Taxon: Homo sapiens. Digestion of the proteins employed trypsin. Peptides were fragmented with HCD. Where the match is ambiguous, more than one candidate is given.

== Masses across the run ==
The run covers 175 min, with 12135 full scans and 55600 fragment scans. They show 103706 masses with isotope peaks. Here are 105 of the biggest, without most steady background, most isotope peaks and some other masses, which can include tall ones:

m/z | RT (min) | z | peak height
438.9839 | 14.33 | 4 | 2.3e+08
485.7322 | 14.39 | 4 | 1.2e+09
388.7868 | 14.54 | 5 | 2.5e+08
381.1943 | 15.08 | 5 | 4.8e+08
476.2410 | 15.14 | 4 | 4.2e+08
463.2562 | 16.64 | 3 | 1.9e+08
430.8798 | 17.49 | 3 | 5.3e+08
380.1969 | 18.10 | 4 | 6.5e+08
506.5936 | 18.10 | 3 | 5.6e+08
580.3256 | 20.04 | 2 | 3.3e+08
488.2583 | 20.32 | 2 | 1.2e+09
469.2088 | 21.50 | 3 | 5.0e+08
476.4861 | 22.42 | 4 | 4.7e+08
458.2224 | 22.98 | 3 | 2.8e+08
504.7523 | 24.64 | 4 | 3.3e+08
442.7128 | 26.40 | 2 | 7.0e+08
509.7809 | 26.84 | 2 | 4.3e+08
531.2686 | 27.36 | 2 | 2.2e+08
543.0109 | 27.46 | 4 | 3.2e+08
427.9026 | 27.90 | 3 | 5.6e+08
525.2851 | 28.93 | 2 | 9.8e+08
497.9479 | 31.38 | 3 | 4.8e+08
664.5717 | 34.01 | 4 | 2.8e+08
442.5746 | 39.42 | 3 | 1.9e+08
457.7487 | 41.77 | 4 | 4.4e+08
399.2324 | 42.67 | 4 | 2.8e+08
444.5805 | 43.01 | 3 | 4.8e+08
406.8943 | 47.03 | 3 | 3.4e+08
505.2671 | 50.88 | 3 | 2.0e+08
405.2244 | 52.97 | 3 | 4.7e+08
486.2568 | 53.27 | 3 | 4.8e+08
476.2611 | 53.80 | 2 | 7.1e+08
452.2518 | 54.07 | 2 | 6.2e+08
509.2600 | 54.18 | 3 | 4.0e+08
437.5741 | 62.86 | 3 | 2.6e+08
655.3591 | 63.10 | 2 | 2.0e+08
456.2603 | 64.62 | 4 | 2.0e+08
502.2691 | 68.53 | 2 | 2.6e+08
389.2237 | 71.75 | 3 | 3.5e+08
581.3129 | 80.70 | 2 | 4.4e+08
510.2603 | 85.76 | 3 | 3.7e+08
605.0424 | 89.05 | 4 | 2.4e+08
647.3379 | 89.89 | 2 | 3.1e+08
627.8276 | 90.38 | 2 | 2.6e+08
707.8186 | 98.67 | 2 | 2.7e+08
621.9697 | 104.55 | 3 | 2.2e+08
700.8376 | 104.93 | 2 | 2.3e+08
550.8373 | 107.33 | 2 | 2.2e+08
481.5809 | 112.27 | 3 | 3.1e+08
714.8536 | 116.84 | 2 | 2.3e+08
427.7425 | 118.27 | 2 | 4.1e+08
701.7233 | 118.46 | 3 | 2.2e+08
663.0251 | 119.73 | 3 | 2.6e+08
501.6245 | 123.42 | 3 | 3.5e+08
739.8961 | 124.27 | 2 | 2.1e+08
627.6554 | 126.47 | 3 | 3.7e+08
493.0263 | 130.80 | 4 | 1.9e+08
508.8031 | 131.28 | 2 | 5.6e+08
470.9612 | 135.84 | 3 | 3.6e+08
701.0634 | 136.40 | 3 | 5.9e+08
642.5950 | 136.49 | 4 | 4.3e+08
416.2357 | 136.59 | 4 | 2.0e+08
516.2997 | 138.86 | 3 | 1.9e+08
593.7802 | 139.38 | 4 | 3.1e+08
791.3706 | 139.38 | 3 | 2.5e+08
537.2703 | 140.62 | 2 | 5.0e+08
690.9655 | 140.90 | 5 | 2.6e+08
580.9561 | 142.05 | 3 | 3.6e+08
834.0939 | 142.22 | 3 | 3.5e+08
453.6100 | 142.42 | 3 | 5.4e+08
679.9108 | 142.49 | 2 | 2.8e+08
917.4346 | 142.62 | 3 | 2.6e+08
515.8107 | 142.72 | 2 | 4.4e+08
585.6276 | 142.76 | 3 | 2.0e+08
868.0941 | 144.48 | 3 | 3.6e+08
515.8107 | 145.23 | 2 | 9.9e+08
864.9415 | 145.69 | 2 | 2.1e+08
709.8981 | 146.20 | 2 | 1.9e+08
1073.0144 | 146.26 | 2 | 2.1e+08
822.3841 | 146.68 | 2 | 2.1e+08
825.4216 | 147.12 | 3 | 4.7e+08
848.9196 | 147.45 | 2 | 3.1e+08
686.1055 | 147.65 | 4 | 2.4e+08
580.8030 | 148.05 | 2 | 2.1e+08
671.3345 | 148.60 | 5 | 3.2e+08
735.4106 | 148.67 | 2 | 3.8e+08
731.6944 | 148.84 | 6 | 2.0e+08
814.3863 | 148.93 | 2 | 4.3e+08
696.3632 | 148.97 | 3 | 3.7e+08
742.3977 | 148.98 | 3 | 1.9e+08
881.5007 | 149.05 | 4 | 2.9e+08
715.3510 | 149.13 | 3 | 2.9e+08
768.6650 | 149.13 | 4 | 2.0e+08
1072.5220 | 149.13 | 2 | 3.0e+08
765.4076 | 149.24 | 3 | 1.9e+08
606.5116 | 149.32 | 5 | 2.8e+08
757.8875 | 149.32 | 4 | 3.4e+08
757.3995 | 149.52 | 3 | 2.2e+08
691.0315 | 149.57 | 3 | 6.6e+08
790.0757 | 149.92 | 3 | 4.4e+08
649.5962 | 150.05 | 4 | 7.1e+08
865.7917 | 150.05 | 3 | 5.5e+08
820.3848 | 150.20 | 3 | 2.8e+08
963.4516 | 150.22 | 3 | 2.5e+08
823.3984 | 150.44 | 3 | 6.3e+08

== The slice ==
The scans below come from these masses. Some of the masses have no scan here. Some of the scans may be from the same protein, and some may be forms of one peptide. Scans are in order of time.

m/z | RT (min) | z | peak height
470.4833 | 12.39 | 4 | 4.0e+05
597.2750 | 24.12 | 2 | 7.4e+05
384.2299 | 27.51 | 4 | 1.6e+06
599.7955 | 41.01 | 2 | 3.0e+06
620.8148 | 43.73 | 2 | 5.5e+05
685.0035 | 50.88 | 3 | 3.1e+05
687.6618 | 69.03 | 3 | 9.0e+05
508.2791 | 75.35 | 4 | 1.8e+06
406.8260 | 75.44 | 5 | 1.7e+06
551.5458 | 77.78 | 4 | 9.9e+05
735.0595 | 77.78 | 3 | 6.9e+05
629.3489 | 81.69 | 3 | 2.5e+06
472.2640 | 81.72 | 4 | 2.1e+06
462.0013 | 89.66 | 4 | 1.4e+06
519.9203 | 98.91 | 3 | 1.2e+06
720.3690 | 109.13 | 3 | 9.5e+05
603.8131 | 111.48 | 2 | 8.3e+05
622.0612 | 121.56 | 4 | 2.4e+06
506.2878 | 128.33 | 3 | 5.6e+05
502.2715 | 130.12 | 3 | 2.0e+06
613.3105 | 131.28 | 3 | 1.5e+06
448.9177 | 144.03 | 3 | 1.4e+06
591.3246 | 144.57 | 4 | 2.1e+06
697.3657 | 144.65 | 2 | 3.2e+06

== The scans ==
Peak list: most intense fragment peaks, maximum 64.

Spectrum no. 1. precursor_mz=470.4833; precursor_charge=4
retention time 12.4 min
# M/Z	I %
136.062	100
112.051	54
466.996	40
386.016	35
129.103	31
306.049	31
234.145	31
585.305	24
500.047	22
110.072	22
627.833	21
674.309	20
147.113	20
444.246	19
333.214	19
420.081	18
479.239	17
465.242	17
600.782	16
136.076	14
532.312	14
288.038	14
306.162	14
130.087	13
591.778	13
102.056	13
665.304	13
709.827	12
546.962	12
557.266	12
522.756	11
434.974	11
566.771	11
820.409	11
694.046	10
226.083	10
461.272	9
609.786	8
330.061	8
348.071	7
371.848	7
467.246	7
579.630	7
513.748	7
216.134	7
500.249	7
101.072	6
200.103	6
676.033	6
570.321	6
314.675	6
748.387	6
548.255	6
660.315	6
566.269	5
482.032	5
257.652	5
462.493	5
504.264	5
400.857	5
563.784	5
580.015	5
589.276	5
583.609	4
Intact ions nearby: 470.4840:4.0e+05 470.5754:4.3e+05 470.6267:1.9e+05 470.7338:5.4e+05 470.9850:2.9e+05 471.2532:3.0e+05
Proposed sequence: IYRHSYHSSSEAQVSK
ID confidence: very strong
Source protein: Receptor-type tyrosine-protein phosphatase R (PTPRR, Q15256)
Ion assignments:
- 101.072: Imm-Q
- 102.056: Imm-E
- 110.072: Imm-H
- 129.103: y1-18
- 130.087: y1-17
- 136.076: Imm-Y
- 147.113: y1
- 216.134: y2-18
- 234.145: y2
- 257.652: y5-18^2
- 333.214: y3
- 444.246: y4-17
- 461.272: y4
- 479.239: b7^2
- 513.748: b8-18^2
- 522.756: b8^2
- 532.312: y5
- 557.266: b9-18^2
- 566.269: b9^2
- 570.321: b4
- 589.276: y15^3
- 600.782: b10-18^2
- 609.786: b10^2
- 665.304: b11-18^2
- 674.309: b11^2
- 709.827: b12^2
- 748.387: y7
- 820.409: b6

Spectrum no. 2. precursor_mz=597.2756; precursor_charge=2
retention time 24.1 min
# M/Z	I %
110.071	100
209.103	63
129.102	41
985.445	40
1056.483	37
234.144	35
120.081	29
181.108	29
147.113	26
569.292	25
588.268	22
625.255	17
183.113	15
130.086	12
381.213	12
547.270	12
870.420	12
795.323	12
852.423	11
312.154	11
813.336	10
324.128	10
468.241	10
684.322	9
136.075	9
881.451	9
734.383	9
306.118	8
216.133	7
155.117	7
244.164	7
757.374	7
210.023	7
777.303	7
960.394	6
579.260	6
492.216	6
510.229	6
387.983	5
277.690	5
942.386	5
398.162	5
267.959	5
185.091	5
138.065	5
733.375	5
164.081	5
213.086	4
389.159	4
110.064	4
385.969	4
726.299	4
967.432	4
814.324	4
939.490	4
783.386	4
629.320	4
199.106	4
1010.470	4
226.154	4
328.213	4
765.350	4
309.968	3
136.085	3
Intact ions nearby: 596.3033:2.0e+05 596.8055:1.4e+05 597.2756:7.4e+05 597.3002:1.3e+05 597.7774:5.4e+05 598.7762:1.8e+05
Proposed sequence: HAN[+0.9840]SVDTSFSK
ID confidence: very strong
Source protein: Dedicator of cytokinesis protein 10 (DOCK10, Q96BY6)
Ion assignments:
- 110.071: Imm-H
- 120.081: Imm-F
- 129.102: y1-18
- 130.086: y1-17
- 147.113: y1
- 181.108: a2
- 209.103: b2
- 216.133: y2-18
- 234.144: y2
- 306.118: b3-18
- 324.128: b3
- 381.213: y3
- 398.162: b8-18^2
- 468.241: y4
- 492.216: b5-18
- 510.229: b5
- 569.292: y5
- 588.268: prec-18^2
- 625.255: b6
- 684.322: y6
- 726.299: b7
- 783.386: y7
- 795.323: b8-18
- 813.336: b8
- 870.420: y8
- 942.386: b9-18
- 967.432: y9-18
- 985.445: y9
- 1056.483: y10

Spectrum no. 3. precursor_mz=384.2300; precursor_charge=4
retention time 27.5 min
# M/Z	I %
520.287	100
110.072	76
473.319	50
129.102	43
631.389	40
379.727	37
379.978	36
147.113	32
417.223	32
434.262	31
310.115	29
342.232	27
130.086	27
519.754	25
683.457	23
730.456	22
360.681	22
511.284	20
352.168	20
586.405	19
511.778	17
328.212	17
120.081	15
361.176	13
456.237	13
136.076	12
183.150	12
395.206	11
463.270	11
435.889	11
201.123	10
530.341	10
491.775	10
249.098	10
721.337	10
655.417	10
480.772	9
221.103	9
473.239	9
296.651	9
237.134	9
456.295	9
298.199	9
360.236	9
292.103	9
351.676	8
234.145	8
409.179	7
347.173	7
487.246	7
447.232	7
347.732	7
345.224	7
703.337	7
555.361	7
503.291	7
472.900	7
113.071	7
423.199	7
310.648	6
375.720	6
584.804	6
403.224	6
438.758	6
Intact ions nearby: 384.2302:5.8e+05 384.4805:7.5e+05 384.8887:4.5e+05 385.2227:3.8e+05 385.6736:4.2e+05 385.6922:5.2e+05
Proposed sequence: QHRSQTLPIIRGK
ID confidence: strong
Source protein: Dedicator of cytokinesis protein 10 (DOCK10, Q96BY6)
Ion assignments:
- 110.072: Imm-H
- 129.102: y1-18
- 130.086: y1-17
- 147.113: y1
- 249.098: b2-17
- 310.648: b5-17^2
- 342.232: y6^2
- 360.236: y3
- 360.681: b6-18^2
- 361.176: b6-17^2
- 379.727: prec-18^4
- 379.978: prec-17^4
- 417.223: b7-18^2
- 456.295: y4-17
- 463.270: b12^3
- 473.319: y4
- 586.405: y5
- 683.457: y6
- 721.337: b6-17

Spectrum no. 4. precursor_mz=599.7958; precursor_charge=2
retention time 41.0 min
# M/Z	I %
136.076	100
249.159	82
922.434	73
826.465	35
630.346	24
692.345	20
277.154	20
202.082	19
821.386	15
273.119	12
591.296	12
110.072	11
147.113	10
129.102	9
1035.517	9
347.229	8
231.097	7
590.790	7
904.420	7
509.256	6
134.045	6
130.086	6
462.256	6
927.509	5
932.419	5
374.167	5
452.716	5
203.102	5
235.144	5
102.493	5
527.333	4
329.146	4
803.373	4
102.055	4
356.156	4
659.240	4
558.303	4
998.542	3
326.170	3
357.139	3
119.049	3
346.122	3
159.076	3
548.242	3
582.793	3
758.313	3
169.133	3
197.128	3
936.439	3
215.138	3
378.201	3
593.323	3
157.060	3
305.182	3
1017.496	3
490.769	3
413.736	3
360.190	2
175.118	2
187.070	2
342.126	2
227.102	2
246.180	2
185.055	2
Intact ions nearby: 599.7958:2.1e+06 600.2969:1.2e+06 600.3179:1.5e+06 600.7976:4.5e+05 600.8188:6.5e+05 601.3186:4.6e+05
Proposed sequence: YLTETEDTVK
ID confidence: very strong
Source protein: Dedicator of cytokinesis protein 10 (DOCK10, Q96BY6)
Ion assignments:
- 102.055: Imm-E
- 129.102: y1-18
- 130.086: y1-17
- 136.076: Imm-Y
- 147.113: y1
- 197.128: internal LT-18
- 203.102: internal TE-28
- 215.138: internal LT
- 231.097: internal TE
- 246.180: y2
- 249.159: a2
- 277.154: b2
- 346.122: internal TED
- 347.229: y3
- 360.190: b3-18
- 378.201: b3
- 452.716: y8-18^2
- 462.256: y4
- 509.256: y9-18^2
- 590.790: prec-18^2
- 591.296: y5
- 692.345: y6
- 803.373: y7-18
- 821.386: y7
- 904.420: y8-18
- 922.434: y8
- 1035.517: y9
Looks chimeric with: SNATPVPEVASK (2+, m/z 600.32): b2 202.082, b3 273.119, y3 305.182, b4 374.167, y6 630.346, y8 826.465, y9 927.509

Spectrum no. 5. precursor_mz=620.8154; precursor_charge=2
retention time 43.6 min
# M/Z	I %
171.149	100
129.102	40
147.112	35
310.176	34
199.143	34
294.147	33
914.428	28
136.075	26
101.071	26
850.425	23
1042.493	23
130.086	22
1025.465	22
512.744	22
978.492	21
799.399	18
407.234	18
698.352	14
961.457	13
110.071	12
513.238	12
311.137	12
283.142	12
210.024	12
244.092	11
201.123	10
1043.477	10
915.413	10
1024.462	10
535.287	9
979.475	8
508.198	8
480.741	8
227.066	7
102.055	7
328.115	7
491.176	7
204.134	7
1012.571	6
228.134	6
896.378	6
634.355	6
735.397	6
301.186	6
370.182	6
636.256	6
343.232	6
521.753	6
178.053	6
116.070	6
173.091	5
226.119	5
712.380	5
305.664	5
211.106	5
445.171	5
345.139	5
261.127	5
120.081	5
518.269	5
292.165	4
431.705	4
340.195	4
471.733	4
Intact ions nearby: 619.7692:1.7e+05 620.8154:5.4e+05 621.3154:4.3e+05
Proposed sequence: VVQDTYQIM[+15.9949]K
ID confidence: very strong
Source protein: Hepatocyte growth factor-regulated tyrosine kinase substrate (HGS, O14964)
Ion assignments:
- 101.071: Imm-Q
- 129.102: y1-18
- 130.086: y1-17
- 136.075: Imm-Y
- 147.112: y1
- 171.149: a2
- 199.143: b2
- 228.134: internal VQ
- 244.092: internal QD
- 261.127: internal IM[+15.9949]
- 294.147: y2
- 310.176: b3-17
- 343.232: y3-64
- 345.139: internal QDT
- 407.234: y3
- 512.744: y8-18^2
- 513.238: y8-17^2
- 518.269: y4-17
- 521.753: y8^2
- 535.287: y4
- 634.355: y5-64
- 698.352: y5
- 735.397: y6-64
- 799.399: y6
- 850.425: y7-64
- 914.428: y7
- 978.492: y8-64
- 1024.462: y8-18
- 1025.465: y8-17
- 1042.493: y8

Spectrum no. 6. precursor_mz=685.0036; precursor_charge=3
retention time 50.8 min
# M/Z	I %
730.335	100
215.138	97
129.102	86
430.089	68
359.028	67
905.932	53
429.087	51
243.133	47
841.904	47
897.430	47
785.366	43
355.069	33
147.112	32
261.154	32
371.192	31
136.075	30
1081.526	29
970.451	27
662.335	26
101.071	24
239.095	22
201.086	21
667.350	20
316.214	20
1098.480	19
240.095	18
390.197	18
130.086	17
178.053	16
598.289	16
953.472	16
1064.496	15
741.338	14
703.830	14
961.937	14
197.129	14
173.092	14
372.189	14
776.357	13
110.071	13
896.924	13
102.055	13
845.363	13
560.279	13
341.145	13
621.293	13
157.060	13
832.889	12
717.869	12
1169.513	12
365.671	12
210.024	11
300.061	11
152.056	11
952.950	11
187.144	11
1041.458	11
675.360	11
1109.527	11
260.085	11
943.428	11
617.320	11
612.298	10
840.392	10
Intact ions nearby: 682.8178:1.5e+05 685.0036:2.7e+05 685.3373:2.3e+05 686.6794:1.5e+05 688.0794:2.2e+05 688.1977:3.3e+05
Proposed sequence: LEQLYNRYKDPQDENK
ID confidence: very strong
Source protein: DCN1-like protein 1 (DCUN1D1, Q96GG9)
Ion assignments:
- 101.071: Imm-Q
- 102.055: Imm-E
- 129.102: y1-18
- 130.086: y1-17
- 136.075: Imm-Y
- 147.112: y1
- 215.138: a2
- 243.133: b2
- 261.154: y2
- 341.145: internal DPQ
- 365.671: y6^2
- 371.192: b3
- 372.189: y3-18
- 390.197: y3
- 662.335: b10^2
- 703.830: y11^2
- 730.335: y6
- 776.357: y12-18^2
- 785.366: y12^2
- 832.889: y13-18^2
- 841.904: y13^2
- 845.363: y7
- 896.924: b14^2
- 897.430: y14-17^2
- 905.932: y14^2
- 961.937: y15-17^2
- 970.451: y15^2

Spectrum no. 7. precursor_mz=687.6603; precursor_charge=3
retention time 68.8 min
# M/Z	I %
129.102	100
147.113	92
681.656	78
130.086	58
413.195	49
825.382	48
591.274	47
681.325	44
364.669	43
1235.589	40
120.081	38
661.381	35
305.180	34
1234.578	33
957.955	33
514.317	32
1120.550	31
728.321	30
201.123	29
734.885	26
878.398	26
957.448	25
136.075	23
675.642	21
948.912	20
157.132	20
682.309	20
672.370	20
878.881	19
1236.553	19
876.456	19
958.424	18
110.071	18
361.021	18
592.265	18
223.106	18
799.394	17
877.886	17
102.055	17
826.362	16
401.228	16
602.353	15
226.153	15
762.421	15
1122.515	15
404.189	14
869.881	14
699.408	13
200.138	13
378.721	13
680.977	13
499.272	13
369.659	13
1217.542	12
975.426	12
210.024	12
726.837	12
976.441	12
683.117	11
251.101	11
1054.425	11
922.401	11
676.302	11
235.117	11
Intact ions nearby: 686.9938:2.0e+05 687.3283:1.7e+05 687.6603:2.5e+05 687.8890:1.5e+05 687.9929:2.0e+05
Proposed sequence: no peptide assigned
Part of the spectrum fits: RIMLFTNEDNPHGNDSAK (3+, m/z 686.99): y1 147.113, y3 305.180, b4 514.317, y6 591.274, b5 661.381, y8 825.382, b9 1120.550

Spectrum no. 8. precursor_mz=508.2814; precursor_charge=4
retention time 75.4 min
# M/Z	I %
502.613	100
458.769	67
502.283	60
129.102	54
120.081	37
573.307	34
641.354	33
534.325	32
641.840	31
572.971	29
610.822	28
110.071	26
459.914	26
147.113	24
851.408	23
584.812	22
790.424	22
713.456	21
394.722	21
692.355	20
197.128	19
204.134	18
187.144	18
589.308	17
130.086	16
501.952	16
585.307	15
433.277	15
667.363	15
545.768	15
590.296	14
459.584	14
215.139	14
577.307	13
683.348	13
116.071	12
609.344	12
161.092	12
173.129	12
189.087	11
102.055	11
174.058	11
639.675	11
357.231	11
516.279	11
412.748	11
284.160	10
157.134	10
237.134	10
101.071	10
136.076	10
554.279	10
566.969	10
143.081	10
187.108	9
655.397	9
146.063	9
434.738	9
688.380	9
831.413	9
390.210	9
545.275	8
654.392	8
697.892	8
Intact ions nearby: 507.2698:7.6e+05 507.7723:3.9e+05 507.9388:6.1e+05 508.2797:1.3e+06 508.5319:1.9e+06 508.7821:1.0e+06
Proposed sequence: ITVHFINRDGETLTTKGK
ID confidence: very strong
Source protein: Adrenodoxin, mitochondrial (FDX1, P10109)
Ion assignments:
- 102.055: Imm-E
- 110.071: Imm-H
- 120.081: Imm-F
- 129.102: y1-18
- 130.086: y1-17
- 147.113: y1
- 187.108: y2-17
- 187.144: a2
- 197.128: b2-18
- 204.134: y2
- 215.139: b2
- 433.277: y4
- 534.325: y5
- 566.969: b15^3
- 572.971: y15^3
- 573.307: y15^3+i
- 577.307: b10^2
- 639.675: y17^3
- 683.348: b12-18^2
- 692.355: b12^2
- 790.424: y14^2

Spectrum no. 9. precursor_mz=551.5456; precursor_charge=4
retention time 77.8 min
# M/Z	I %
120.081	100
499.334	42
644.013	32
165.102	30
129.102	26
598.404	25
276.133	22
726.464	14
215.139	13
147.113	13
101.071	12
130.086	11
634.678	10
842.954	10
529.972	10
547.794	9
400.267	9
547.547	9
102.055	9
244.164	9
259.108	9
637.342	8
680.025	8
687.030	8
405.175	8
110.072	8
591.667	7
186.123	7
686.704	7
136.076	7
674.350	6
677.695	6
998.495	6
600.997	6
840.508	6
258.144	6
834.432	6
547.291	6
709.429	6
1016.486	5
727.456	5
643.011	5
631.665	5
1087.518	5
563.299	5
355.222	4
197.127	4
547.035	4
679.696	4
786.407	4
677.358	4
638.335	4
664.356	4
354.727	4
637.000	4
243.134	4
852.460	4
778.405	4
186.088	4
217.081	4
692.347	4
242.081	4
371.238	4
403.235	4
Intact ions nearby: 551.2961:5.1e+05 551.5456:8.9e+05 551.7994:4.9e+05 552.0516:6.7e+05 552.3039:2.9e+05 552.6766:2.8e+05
Proposed sequence: FQEIINRSSSEANQVVRPK as its M+1 isotope
ID confidence: very strong
Source protein: E3 ubiquitin-protein ligase UBR3 (UBR3, Q6ZT12)
Ion assignments:
- 101.071: Imm-Q
- 102.055: Imm-E
- 120.081: Imm-F
- 129.102: y1-18
- 130.086: y1-17
- 147.113: y1
- 186.088: internal AN
- 215.139: internal EI-28
- 217.081: internal SE
- 243.134: internal EI
- 244.164: y2
- 259.108: b2-17
- 276.133: b2
- 355.222: y6-17^2
- 400.267: y3
- 405.175: b3
- 499.334: y4
- 547.035: prec-17^4
- 547.291: prec-17^4+i
- 547.547: prec-17^4+2i
- 547.794: prec-17^4+3i
- 598.404: y5
- 643.011: y17^3
- 709.429: y6-17
- 726.464: y6
- 786.407: y14^2
- 834.432: y15-17^2
- 840.508: y7
- 842.954: y15^2

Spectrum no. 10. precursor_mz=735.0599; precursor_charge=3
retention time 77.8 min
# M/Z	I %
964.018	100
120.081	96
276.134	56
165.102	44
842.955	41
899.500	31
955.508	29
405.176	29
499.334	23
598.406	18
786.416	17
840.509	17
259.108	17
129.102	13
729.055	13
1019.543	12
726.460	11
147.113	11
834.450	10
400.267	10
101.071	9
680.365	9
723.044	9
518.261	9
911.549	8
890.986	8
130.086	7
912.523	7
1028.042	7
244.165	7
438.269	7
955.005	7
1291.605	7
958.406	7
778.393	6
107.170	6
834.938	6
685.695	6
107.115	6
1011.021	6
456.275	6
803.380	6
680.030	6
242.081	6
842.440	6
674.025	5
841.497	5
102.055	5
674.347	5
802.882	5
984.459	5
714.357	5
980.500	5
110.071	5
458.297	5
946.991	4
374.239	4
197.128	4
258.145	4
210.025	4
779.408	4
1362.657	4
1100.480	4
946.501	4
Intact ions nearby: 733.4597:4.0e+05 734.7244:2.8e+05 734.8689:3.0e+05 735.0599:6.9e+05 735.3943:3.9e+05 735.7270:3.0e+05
Proposed sequence: FQEIINRSSSEANQVVRPK as its M+1 isotope
ID confidence: very strong
Source protein: E3 ubiquitin-protein ligase UBR3 (UBR3, Q6ZT12)
Ion assignments:
- 101.071: Imm-Q
- 102.055: Imm-E
- 120.081: Imm-F
- 129.102: y1-18
- 130.086: y1-17
- 147.113: y1
- 244.165: y2
- 259.108: b2-17
- 276.134: b2
- 400.267: y3
- 405.176: b3
- 456.275: y8^2
- 499.334: y4
- 518.261: b4
- 598.406: y5
- 726.460: y6
- 729.055: prec-17^3
- 786.416: y14^2
- 802.882: b14^2
- 803.380: b14^2+i
- 834.450: y15-17^2
- 840.509: y7
- 842.955: y15^2
- 890.986: y16-17^2
- 899.500: y16^2
- 911.549: y8
- 955.005: y17-18^2
- 955.508: y17-17^2
- 964.018: y17^2
- 1028.042: y18^2
- 1362.657: b12

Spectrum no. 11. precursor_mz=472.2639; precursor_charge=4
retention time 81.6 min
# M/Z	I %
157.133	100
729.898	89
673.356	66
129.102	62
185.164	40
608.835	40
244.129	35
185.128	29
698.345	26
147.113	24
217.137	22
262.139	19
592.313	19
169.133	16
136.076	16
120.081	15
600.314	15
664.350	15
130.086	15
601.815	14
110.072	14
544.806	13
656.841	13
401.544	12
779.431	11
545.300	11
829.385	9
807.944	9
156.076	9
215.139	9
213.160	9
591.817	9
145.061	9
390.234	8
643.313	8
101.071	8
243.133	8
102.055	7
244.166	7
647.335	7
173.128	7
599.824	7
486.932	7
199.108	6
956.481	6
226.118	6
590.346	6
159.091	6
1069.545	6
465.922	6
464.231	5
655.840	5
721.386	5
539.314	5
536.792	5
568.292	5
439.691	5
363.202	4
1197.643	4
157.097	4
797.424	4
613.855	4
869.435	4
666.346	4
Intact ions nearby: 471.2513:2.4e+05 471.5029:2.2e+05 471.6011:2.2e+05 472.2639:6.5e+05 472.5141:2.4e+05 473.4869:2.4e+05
Proposed sequence: ALSGVLEQDRVQSLKDK
ID confidence: very strong
Source protein: HBS1-like protein (HBS1L, Q9Y450)
Ion assignments:
- 101.071: Imm-Q
- 102.055: Imm-E
- 129.102: y1-18
- 130.086: y1-17
- 145.061: internal SG
- 147.113: y1
- 157.097: internal GV
- 157.133: a2
- 185.128: b2
- 185.164: internal VL-28
- 213.160: internal VL
- 215.139: internal LE-28
- 243.133: internal LE
- 244.129: y2-18
- 244.166: a3
- 262.139: y2
- 390.234: y3
- 486.932: y12^3
- 544.806: y9^2
- 590.346: y5
- 599.824: y10-18^2
- 608.835: y10^2
- 664.350: y11-18^2
- 673.356: y11^2
- 721.386: y12-17^2
- 729.898: y12^2
- 779.431: y13^2
- 807.944: y14^2

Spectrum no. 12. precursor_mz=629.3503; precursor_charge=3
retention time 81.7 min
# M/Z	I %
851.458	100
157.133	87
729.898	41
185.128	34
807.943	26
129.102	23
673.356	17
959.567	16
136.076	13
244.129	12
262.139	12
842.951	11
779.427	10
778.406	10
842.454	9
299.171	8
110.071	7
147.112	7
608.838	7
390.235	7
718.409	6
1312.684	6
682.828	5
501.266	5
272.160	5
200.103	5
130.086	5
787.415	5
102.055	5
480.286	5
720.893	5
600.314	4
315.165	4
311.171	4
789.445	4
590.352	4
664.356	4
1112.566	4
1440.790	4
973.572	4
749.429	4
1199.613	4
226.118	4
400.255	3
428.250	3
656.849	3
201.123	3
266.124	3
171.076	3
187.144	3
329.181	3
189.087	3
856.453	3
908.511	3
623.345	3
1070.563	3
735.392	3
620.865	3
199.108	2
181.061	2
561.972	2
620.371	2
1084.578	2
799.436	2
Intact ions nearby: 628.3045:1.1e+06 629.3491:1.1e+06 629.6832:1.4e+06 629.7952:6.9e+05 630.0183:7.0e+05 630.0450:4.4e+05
Same neutral mass as scan 11, at another charge and at about the same time. Recurring here: scan 11's y2, y3, y5, y10^2, y11^2, y12^2, y13^2 and y14^2.
Proposed sequence: ALSGVLEQDRVQSLKDK
ID confidence: very strong
Source protein: HBS1-like protein (HBS1L, Q9Y450)
Ion assignments:
- 102.055: Imm-E
- 129.102: y1-18
- 130.086: y1-17
- 147.112: y1
- 157.133: a2
- 185.128: b2
- 201.123: internal LS
- 244.129: y2-18
- 262.139: y2
- 272.160: b3
- 311.171: b4-18
- 315.165: internal VQS
- 329.181: b4
- 390.235: y3
- 400.255: a5
- 428.250: b5
- 590.352: y5
- 608.838: y10^2
- 623.345: prec-18^3
- 664.356: y11-18^2
- 673.356: y11^2
- 718.409: y6
- 720.893: y12-18^2
- 729.898: y12^2
- 779.427: y13^2
- 799.436: y14-17^2
- 807.943: y14^2
- 842.454: y15-18^2
- 842.951: y15-17^2
- 851.458: y15^2
- 973.572: y8
- 1440.790: y12-18

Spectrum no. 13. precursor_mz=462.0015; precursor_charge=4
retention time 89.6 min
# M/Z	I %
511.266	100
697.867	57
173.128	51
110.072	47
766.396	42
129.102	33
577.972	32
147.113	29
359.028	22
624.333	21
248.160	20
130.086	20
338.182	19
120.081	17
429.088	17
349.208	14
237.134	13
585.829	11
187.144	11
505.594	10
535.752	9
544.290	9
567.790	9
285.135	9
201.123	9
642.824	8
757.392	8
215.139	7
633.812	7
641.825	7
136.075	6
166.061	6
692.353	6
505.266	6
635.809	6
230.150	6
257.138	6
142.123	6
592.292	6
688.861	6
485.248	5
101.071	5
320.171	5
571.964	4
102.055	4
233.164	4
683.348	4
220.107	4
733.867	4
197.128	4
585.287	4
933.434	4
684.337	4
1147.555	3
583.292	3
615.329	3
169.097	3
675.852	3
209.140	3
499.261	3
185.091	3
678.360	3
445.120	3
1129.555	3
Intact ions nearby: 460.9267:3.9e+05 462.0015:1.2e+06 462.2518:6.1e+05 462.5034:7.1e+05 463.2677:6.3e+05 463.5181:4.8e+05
Against scan 8, the neutral mass is about 185.12 Da lighter. Shared peaks include scan 8's b2, b12^2 and y1. Shifted by that mass, divided by the ion's charge: that scan's y4 to 248.160 (y2 here), y5 to 349.208 (y3 here), y14^2 to 697.867 (y12^2 here), y15^3 to 511.266 (y13^3 here), y17^3 to 577.972 (y15^3 here).
Proposed sequence: ITVHFINRDGETLTTK
ID confidence: very strong
Source protein: Adrenodoxin, mitochondrial (FDX1, P10109)
Ion assignments:
- 102.055: Imm-E
- 110.072: Imm-H
- 120.081: Imm-F
- 129.102: y1-18
- 130.086: y1-17
- 147.113: y1
- 173.128: internal TV-28
- 187.144: a2
- 197.128: b2-18
- 201.123: internal TV
- 209.140: internal VH-28
- 215.139: b2
- 230.150: y2-18
- 237.134: internal VH
- 248.160: y2
- 257.138: internal HF-28
- 285.135: internal HF
- 338.182: y6-17^2
- 349.208: y3
- 485.248: internal TVHF
- 499.261: internal INRD
- 511.266: y13^3
- 544.290: y14^3
- 567.790: y10^2
- 577.972: y15^3
- 615.329: y11-18^2
- 624.333: y11^2
- 641.825: b11^2
- 683.348: b12-18^2
- 688.861: y12-18^2
- 692.353: b12^2
- 697.867: y12^2
- 757.392: y13-18^2
- 766.396: y13^2

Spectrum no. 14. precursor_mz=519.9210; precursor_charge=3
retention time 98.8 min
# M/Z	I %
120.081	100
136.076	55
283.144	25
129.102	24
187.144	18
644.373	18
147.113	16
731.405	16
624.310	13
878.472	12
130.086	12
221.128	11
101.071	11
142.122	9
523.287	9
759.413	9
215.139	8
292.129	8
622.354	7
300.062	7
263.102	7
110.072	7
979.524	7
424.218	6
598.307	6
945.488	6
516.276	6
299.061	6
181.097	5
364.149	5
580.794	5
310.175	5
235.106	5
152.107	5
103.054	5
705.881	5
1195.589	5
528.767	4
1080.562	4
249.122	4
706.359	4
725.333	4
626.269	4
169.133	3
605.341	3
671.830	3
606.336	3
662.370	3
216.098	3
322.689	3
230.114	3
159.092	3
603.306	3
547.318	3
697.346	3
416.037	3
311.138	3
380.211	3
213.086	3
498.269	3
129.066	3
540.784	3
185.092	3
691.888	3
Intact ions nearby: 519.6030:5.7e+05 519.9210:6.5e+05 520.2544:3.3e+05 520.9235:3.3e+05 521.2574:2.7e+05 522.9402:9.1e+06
Proposed sequence: FYSSQWHVVNYK
ID confidence: very strong
Source protein: Dedicator of cytokinesis protein 10 (DOCK10, Q96BY6)
Ion assignments:
- 101.071: Imm-Q
- 110.072: Imm-H
- 120.081: Imm-F
- 129.102: y1-18
- 130.086: y1-17
- 136.076: Imm-Y
- 147.113: y1
- 159.092: Imm-W
- 216.098: internal SQ
- 283.144: a2
- 310.175: y2
- 311.138: b2
- 380.211: y6^2
- 424.218: y3
- 523.287: y4
- 528.767: y8-17^2
- 580.794: y9^2
- 622.354: y5
- 624.310: y10^2
- 759.413: y6
- 945.488: y7
Looks chimeric with: LTFDTTFSPNTGKK (3+, m/z 519.60): b2 215.139, y5 547.318, y6 644.373, y7 731.405, y8 878.472, y9 979.524, y10 1080.562, y11 1195.589

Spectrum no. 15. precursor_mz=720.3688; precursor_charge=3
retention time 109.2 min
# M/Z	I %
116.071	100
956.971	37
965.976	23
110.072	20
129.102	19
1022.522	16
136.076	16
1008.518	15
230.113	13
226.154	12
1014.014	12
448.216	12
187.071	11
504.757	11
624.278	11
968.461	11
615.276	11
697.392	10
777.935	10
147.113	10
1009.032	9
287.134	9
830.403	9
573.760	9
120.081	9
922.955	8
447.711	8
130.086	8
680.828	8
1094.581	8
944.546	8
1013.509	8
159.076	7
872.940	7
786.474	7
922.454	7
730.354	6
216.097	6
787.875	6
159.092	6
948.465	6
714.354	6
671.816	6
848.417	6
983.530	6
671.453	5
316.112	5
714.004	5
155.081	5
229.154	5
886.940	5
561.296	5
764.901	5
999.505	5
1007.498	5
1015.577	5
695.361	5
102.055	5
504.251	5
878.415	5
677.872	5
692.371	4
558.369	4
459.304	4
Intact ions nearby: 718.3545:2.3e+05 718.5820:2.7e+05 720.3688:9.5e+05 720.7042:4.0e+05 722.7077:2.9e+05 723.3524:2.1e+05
Proposed sequence: AN[+0.9840]ESSPKPVGPPPERDIASLP
ID confidence: strong
Source protein: Allograft inflammatory factor 1-like (AIF1L, Q9BQI0)
Ion assignments:
- 102.055: Imm-E
- 116.071: y1
- 155.081: internal GP
- 159.076: a2
- 187.071: b2
- 226.154: internal PK
- 229.154: y2
- 316.112: b3
- 447.711: b9-17^2
- 714.354: prec-18^3
- 777.935: y15-18^2
- 830.403: b16^2
- 878.415: b17-17^2
- 886.940: b17^2
- 922.454: b18^2
- 922.955: b18^2+i
- 956.971: b19-18^2
- 965.976: b19^2
- 968.461: b10
- 1013.509: b20-18^2
- 1014.014: b20-17^2
- 1022.522: b20^2
- 1094.581: y10

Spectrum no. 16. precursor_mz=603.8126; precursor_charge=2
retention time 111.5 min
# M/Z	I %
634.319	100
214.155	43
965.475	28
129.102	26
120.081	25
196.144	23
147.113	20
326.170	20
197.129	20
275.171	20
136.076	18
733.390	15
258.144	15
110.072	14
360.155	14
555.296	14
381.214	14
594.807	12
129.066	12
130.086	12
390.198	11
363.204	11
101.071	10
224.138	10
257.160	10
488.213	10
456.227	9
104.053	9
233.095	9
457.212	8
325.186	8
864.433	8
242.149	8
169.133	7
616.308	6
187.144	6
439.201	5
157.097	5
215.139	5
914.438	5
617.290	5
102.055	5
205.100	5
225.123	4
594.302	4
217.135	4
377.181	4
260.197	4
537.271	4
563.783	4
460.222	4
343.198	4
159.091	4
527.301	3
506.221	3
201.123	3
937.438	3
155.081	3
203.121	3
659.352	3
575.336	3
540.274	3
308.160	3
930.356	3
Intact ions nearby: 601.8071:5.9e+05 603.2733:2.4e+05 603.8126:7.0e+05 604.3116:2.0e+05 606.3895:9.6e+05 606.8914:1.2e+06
Proposed sequence: QITMVPFDQK
ID confidence: very strong
Source protein: Rho GTPase-activating protein 26 (ARHGAP26, Q9UNA1)
Ion assignments:
- 101.071: a1
- 104.053: Imm-M
- 120.081: Imm-F
- 129.102: y1-18
- 130.086: y1-17
- 147.113: y1
- 169.133: internal VP-28
- 187.144: internal IT-28
- 197.129: internal VP
- 205.100: internal TM-28
- 214.155: a2
- 215.139: internal IT
- 224.138: b2-18
- 225.123: b2-17
- 233.095: internal TM
- 242.149: b2
- 257.160: y2-18
- 258.144: y2-17
- 275.171: y2
- 325.186: b3-18
- 326.170: b3-17
- 343.198: b3
- 360.155: internal PFD
- 390.198: y3
- 456.227: b4-18
- 457.212: b4-17
- 488.213: internal PFDQ
- 537.271: y4
- 555.296: b5-18
- 594.807: prec-18^2
- 616.308: y5-18
- 617.290: y5-17
- 634.319: y5
- 733.390: y6
- 864.433: y7
- 914.438: b8-18
- 965.475: y8

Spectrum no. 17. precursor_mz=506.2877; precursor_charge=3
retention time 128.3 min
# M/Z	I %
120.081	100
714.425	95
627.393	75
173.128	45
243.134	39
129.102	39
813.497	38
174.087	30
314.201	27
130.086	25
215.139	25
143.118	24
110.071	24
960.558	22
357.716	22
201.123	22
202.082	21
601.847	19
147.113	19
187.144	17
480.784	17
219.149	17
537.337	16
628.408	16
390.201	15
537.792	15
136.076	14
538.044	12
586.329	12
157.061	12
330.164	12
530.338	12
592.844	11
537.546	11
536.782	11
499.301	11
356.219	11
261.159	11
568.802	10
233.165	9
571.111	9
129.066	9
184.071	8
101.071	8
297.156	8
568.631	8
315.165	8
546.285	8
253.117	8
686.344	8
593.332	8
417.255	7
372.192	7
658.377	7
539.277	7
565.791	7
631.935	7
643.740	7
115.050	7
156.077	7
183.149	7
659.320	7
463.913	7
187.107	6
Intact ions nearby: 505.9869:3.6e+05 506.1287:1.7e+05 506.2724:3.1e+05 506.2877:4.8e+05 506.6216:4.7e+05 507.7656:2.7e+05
Proposed sequence: NSIELFVSPINRK
ID confidence: very strong
Source protein: Receptor-type tyrosine-protein phosphatase R (PTPRR, Q15256)
Ion assignments:
- 120.081: Imm-F
- 129.102: y1-18
- 130.086: y1-17
- 147.113: y1
- 173.128: internal SI-28
- 174.087: a2
- 184.071: b2-18
- 187.107: internal VS
- 201.123: internal SI
- 202.082: b2
- 215.139: internal IE-28
- 233.165: internal LF-28
- 243.134: internal IE
- 261.159: internal LF
- 297.156: b3-18
- 314.201: y5^2
- 315.165: b3
- 330.164: internal SIE
- 356.219: internal IEL
- 357.716: y6^2
- 372.192: internal ELF-18
- 390.201: internal ELF
- 417.255: y3
- 480.784: y8^2
- 530.338: y4
- 539.277: b5-18
- 592.844: y10-18^2
- 593.332: y10-17^2
- 601.847: y10^2
- 627.393: y5
- 686.344: b6-18
- 714.425: y6
- 813.497: y7
- 960.558: y8

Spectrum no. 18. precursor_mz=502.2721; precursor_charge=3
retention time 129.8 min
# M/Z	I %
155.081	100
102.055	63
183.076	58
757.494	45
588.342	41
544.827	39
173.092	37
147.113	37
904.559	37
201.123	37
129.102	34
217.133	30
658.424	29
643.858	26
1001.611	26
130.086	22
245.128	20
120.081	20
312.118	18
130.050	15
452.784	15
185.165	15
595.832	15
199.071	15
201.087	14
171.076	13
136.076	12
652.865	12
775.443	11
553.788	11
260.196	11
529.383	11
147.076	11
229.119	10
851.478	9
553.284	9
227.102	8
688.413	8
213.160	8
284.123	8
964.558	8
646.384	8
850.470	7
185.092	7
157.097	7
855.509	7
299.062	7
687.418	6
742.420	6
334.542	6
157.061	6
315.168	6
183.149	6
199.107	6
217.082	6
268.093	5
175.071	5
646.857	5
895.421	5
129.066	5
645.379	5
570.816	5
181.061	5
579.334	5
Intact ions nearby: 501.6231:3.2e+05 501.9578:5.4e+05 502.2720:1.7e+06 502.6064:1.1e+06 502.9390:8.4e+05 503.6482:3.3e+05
Proposed sequence: EAESSPFVERLLK
ID confidence: very strong
Source protein: Endoplasmin (HSP90B1, P14625)
Ion assignments:
- 102.055: a1
- 120.081: Imm-F
- 129.102: y1-18
- 130.086: y1-17
- 147.076: internal SS-28
- 147.113: y1
- 157.061: internal SS-18
- 157.097: internal SP-28
- 173.092: a2
- 175.071: internal SS
- 183.076: b2-18
- 185.092: internal SP
- 199.071: internal ES-18
- 201.087: b2
- 201.123: internal VE-28
- 217.082: internal ES
- 217.133: internal PF-28
- 229.119: internal VE
- 245.128: internal PF
- 260.196: y2
- 312.118: b3-18
- 452.784: y7^2
- 529.383: y4
- 544.827: y9^2
- 579.334: y10-18^2
- 588.342: y10^2
- 643.858: y11-18^2
- 652.865: y11^2
- 658.424: y5
- 742.420: internal PFVERL
- 757.494: y6
- 904.559: y7
- 1001.611: y8

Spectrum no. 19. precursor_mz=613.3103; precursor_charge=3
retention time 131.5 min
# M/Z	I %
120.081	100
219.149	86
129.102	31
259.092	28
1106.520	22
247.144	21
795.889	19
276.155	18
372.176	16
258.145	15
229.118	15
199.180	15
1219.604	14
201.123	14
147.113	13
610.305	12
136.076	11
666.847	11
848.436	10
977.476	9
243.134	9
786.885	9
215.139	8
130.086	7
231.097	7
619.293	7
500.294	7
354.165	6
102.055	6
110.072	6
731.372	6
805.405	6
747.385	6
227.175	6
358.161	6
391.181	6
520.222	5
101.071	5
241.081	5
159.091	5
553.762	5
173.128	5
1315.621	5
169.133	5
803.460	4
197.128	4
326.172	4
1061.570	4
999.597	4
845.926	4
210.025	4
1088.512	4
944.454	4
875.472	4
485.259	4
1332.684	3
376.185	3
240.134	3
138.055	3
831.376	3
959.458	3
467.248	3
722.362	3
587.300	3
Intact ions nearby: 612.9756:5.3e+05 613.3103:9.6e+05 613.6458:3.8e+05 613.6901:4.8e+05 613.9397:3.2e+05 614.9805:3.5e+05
Proposed sequence: VEAYQWSVSEGRWIK
ID confidence: moderate
Source protein: Phospholipase A-2-activating protein (PLAA, Q9Y263), if the peptide is right
Ion assignments:
- 101.071: Imm-Q
- 102.055: Imm-E
- 129.102: y1-18
- 130.086: y1-17
- 136.076: Imm-Y
- 147.113: y1
- 159.091: Imm-W
- 201.123: a2
- 229.118: b2
- 805.405: y13^2
- 875.472: y7
- 1061.570: y9

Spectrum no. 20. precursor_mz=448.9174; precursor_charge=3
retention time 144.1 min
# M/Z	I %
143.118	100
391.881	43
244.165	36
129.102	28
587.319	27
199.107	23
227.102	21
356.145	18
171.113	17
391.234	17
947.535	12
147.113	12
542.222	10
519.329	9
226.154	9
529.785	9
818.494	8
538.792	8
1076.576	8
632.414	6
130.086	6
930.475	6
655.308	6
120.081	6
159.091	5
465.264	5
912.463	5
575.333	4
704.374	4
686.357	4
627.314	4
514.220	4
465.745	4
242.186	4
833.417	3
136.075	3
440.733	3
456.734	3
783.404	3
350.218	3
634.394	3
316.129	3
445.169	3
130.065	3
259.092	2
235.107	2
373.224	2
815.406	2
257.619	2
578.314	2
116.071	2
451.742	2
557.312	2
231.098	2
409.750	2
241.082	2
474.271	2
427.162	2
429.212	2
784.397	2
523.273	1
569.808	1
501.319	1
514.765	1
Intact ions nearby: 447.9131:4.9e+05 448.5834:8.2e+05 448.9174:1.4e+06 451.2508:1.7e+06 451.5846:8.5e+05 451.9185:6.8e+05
Proposed sequence: GLPEEWLKFPK as its M+1 isotope
ID confidence: very strong
Source protein: Dedicator of cytokinesis protein 10 (DOCK10, Q96BY6)
Ion assignments:
- 120.081: Imm-F
- 129.102: y1-18
- 130.086: y1-17
- 143.118: a2
- 147.113: y1
- 159.091: Imm-W
- 171.113: b2
- 199.107: internal PE-28
- 226.154: y2-18
- 227.102: internal PE
- 231.098: internal EE-28
- 241.082: internal EE-18
- 242.186: internal LK
- 244.165: y2
- 259.092: internal EE
- 316.129: internal EW
- 356.145: internal PEE
- 373.224: y3-18
- 391.234: y3
- 391.881: y9^3
- 409.750: y6^2
- 427.162: internal EEW-18
- 429.212: internal EWL
- 445.169: internal EEW
- 465.264: y7-18^2
- 474.271: y7^2
- 501.319: y4-18
- 519.329: y4
- 529.785: y8-18^2
- 538.792: y8^2
- 542.222: internal PEEW
- 557.312: internal EWLK
- 575.333: internal WLKF
- 578.314: y9-18^2
- 587.319: y9^2
- 632.414: y5
- 655.308: internal PEEWL
- 783.404: internal PEEWLK
- 818.494: y6
- 947.535: y7
- 1076.576: y8

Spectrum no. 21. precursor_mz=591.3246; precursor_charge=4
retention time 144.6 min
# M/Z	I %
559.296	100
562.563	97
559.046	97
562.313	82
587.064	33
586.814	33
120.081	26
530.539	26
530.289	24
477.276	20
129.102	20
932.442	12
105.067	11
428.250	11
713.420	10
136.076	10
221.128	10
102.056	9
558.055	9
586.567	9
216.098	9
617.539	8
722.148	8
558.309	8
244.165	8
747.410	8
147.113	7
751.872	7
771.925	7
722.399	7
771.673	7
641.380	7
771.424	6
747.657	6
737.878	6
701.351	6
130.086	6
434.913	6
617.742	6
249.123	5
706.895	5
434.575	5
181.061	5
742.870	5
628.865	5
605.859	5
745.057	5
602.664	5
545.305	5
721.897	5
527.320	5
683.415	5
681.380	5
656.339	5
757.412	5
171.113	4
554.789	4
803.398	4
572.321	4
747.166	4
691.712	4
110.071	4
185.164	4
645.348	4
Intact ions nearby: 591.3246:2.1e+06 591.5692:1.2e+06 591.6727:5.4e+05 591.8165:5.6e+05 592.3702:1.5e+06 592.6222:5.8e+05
Proposed sequence: unidentified

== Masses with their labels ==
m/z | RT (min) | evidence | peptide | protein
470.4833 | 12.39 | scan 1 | IYRHSYHSSSEAQVSK | PTPRR
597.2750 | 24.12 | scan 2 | HAN[+0.9840]SVDTSFSK | DOCK10
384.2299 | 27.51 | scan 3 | QHRSQTLPIIRGK | DOCK10
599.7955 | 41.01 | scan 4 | YLTETEDTVK | DOCK10
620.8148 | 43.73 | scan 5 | VVQDTYQIM[+15.9949]K | HGS
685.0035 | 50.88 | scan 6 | LEQLYNRYKDPQDENK | DCUN1D1
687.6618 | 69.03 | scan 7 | unknown | -
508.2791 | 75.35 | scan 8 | ITVHFINRDGETLTTKGK | FDX1
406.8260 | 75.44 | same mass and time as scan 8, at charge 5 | ITVHFINRDGETLTTKGK | FDX1
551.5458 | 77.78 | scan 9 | FQEIINRSSSEANQVVRPK as its M+1 isotope | UBR3
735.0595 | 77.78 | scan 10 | FQEIINRSSSEANQVVRPK as its M+1 isotope | UBR3
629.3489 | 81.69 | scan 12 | ALSGVLEQDRVQSLKDK | HBS1L
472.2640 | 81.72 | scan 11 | ALSGVLEQDRVQSLKDK | HBS1L
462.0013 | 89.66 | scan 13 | ITVHFINRDGETLTTK | FDX1
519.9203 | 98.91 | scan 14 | FYSSQWHVVNYK | DOCK10
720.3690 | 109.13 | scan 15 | AN[+0.9840]ESSPKPVGPPPERDIASLP | AIF1L
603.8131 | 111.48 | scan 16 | QITMVPFDQK | ARHGAP26
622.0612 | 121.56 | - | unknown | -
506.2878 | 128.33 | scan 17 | NSIELFVSPINRK | PTPRR
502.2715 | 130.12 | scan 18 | EAESSPFVERLLK | HSP90B1
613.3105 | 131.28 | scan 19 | VEAYQWSVSEGRWIK (uncertain) | PLAA, if the peptide is right
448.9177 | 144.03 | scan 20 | GLPEEWLKFPK as its M+1 isotope | DOCK10
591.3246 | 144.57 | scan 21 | unknown | -
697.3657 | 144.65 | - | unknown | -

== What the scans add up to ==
- Scans 1 and 17: 2 peptides of Receptor-type tyrosine-protein phosphatase R (PTPRR, Q15256). These scans cover residues 61-76 and 161-173 of its 657 residues.
- Scans 2, 3, 4, 14 and 20: 5 peptides of Dedicator of cytokinesis protein 10 (DOCK10, Q96BY6). These scans cover residues 115-126, 340-349, 482-492, 1254-1264 and 1435-1447 of its 2186 residues.
- Scans 8 and 13: 2 peptides of Adrenodoxin, mitochondrial (FDX1, P10109). These scans cover residues 67-84 of its 184 residues.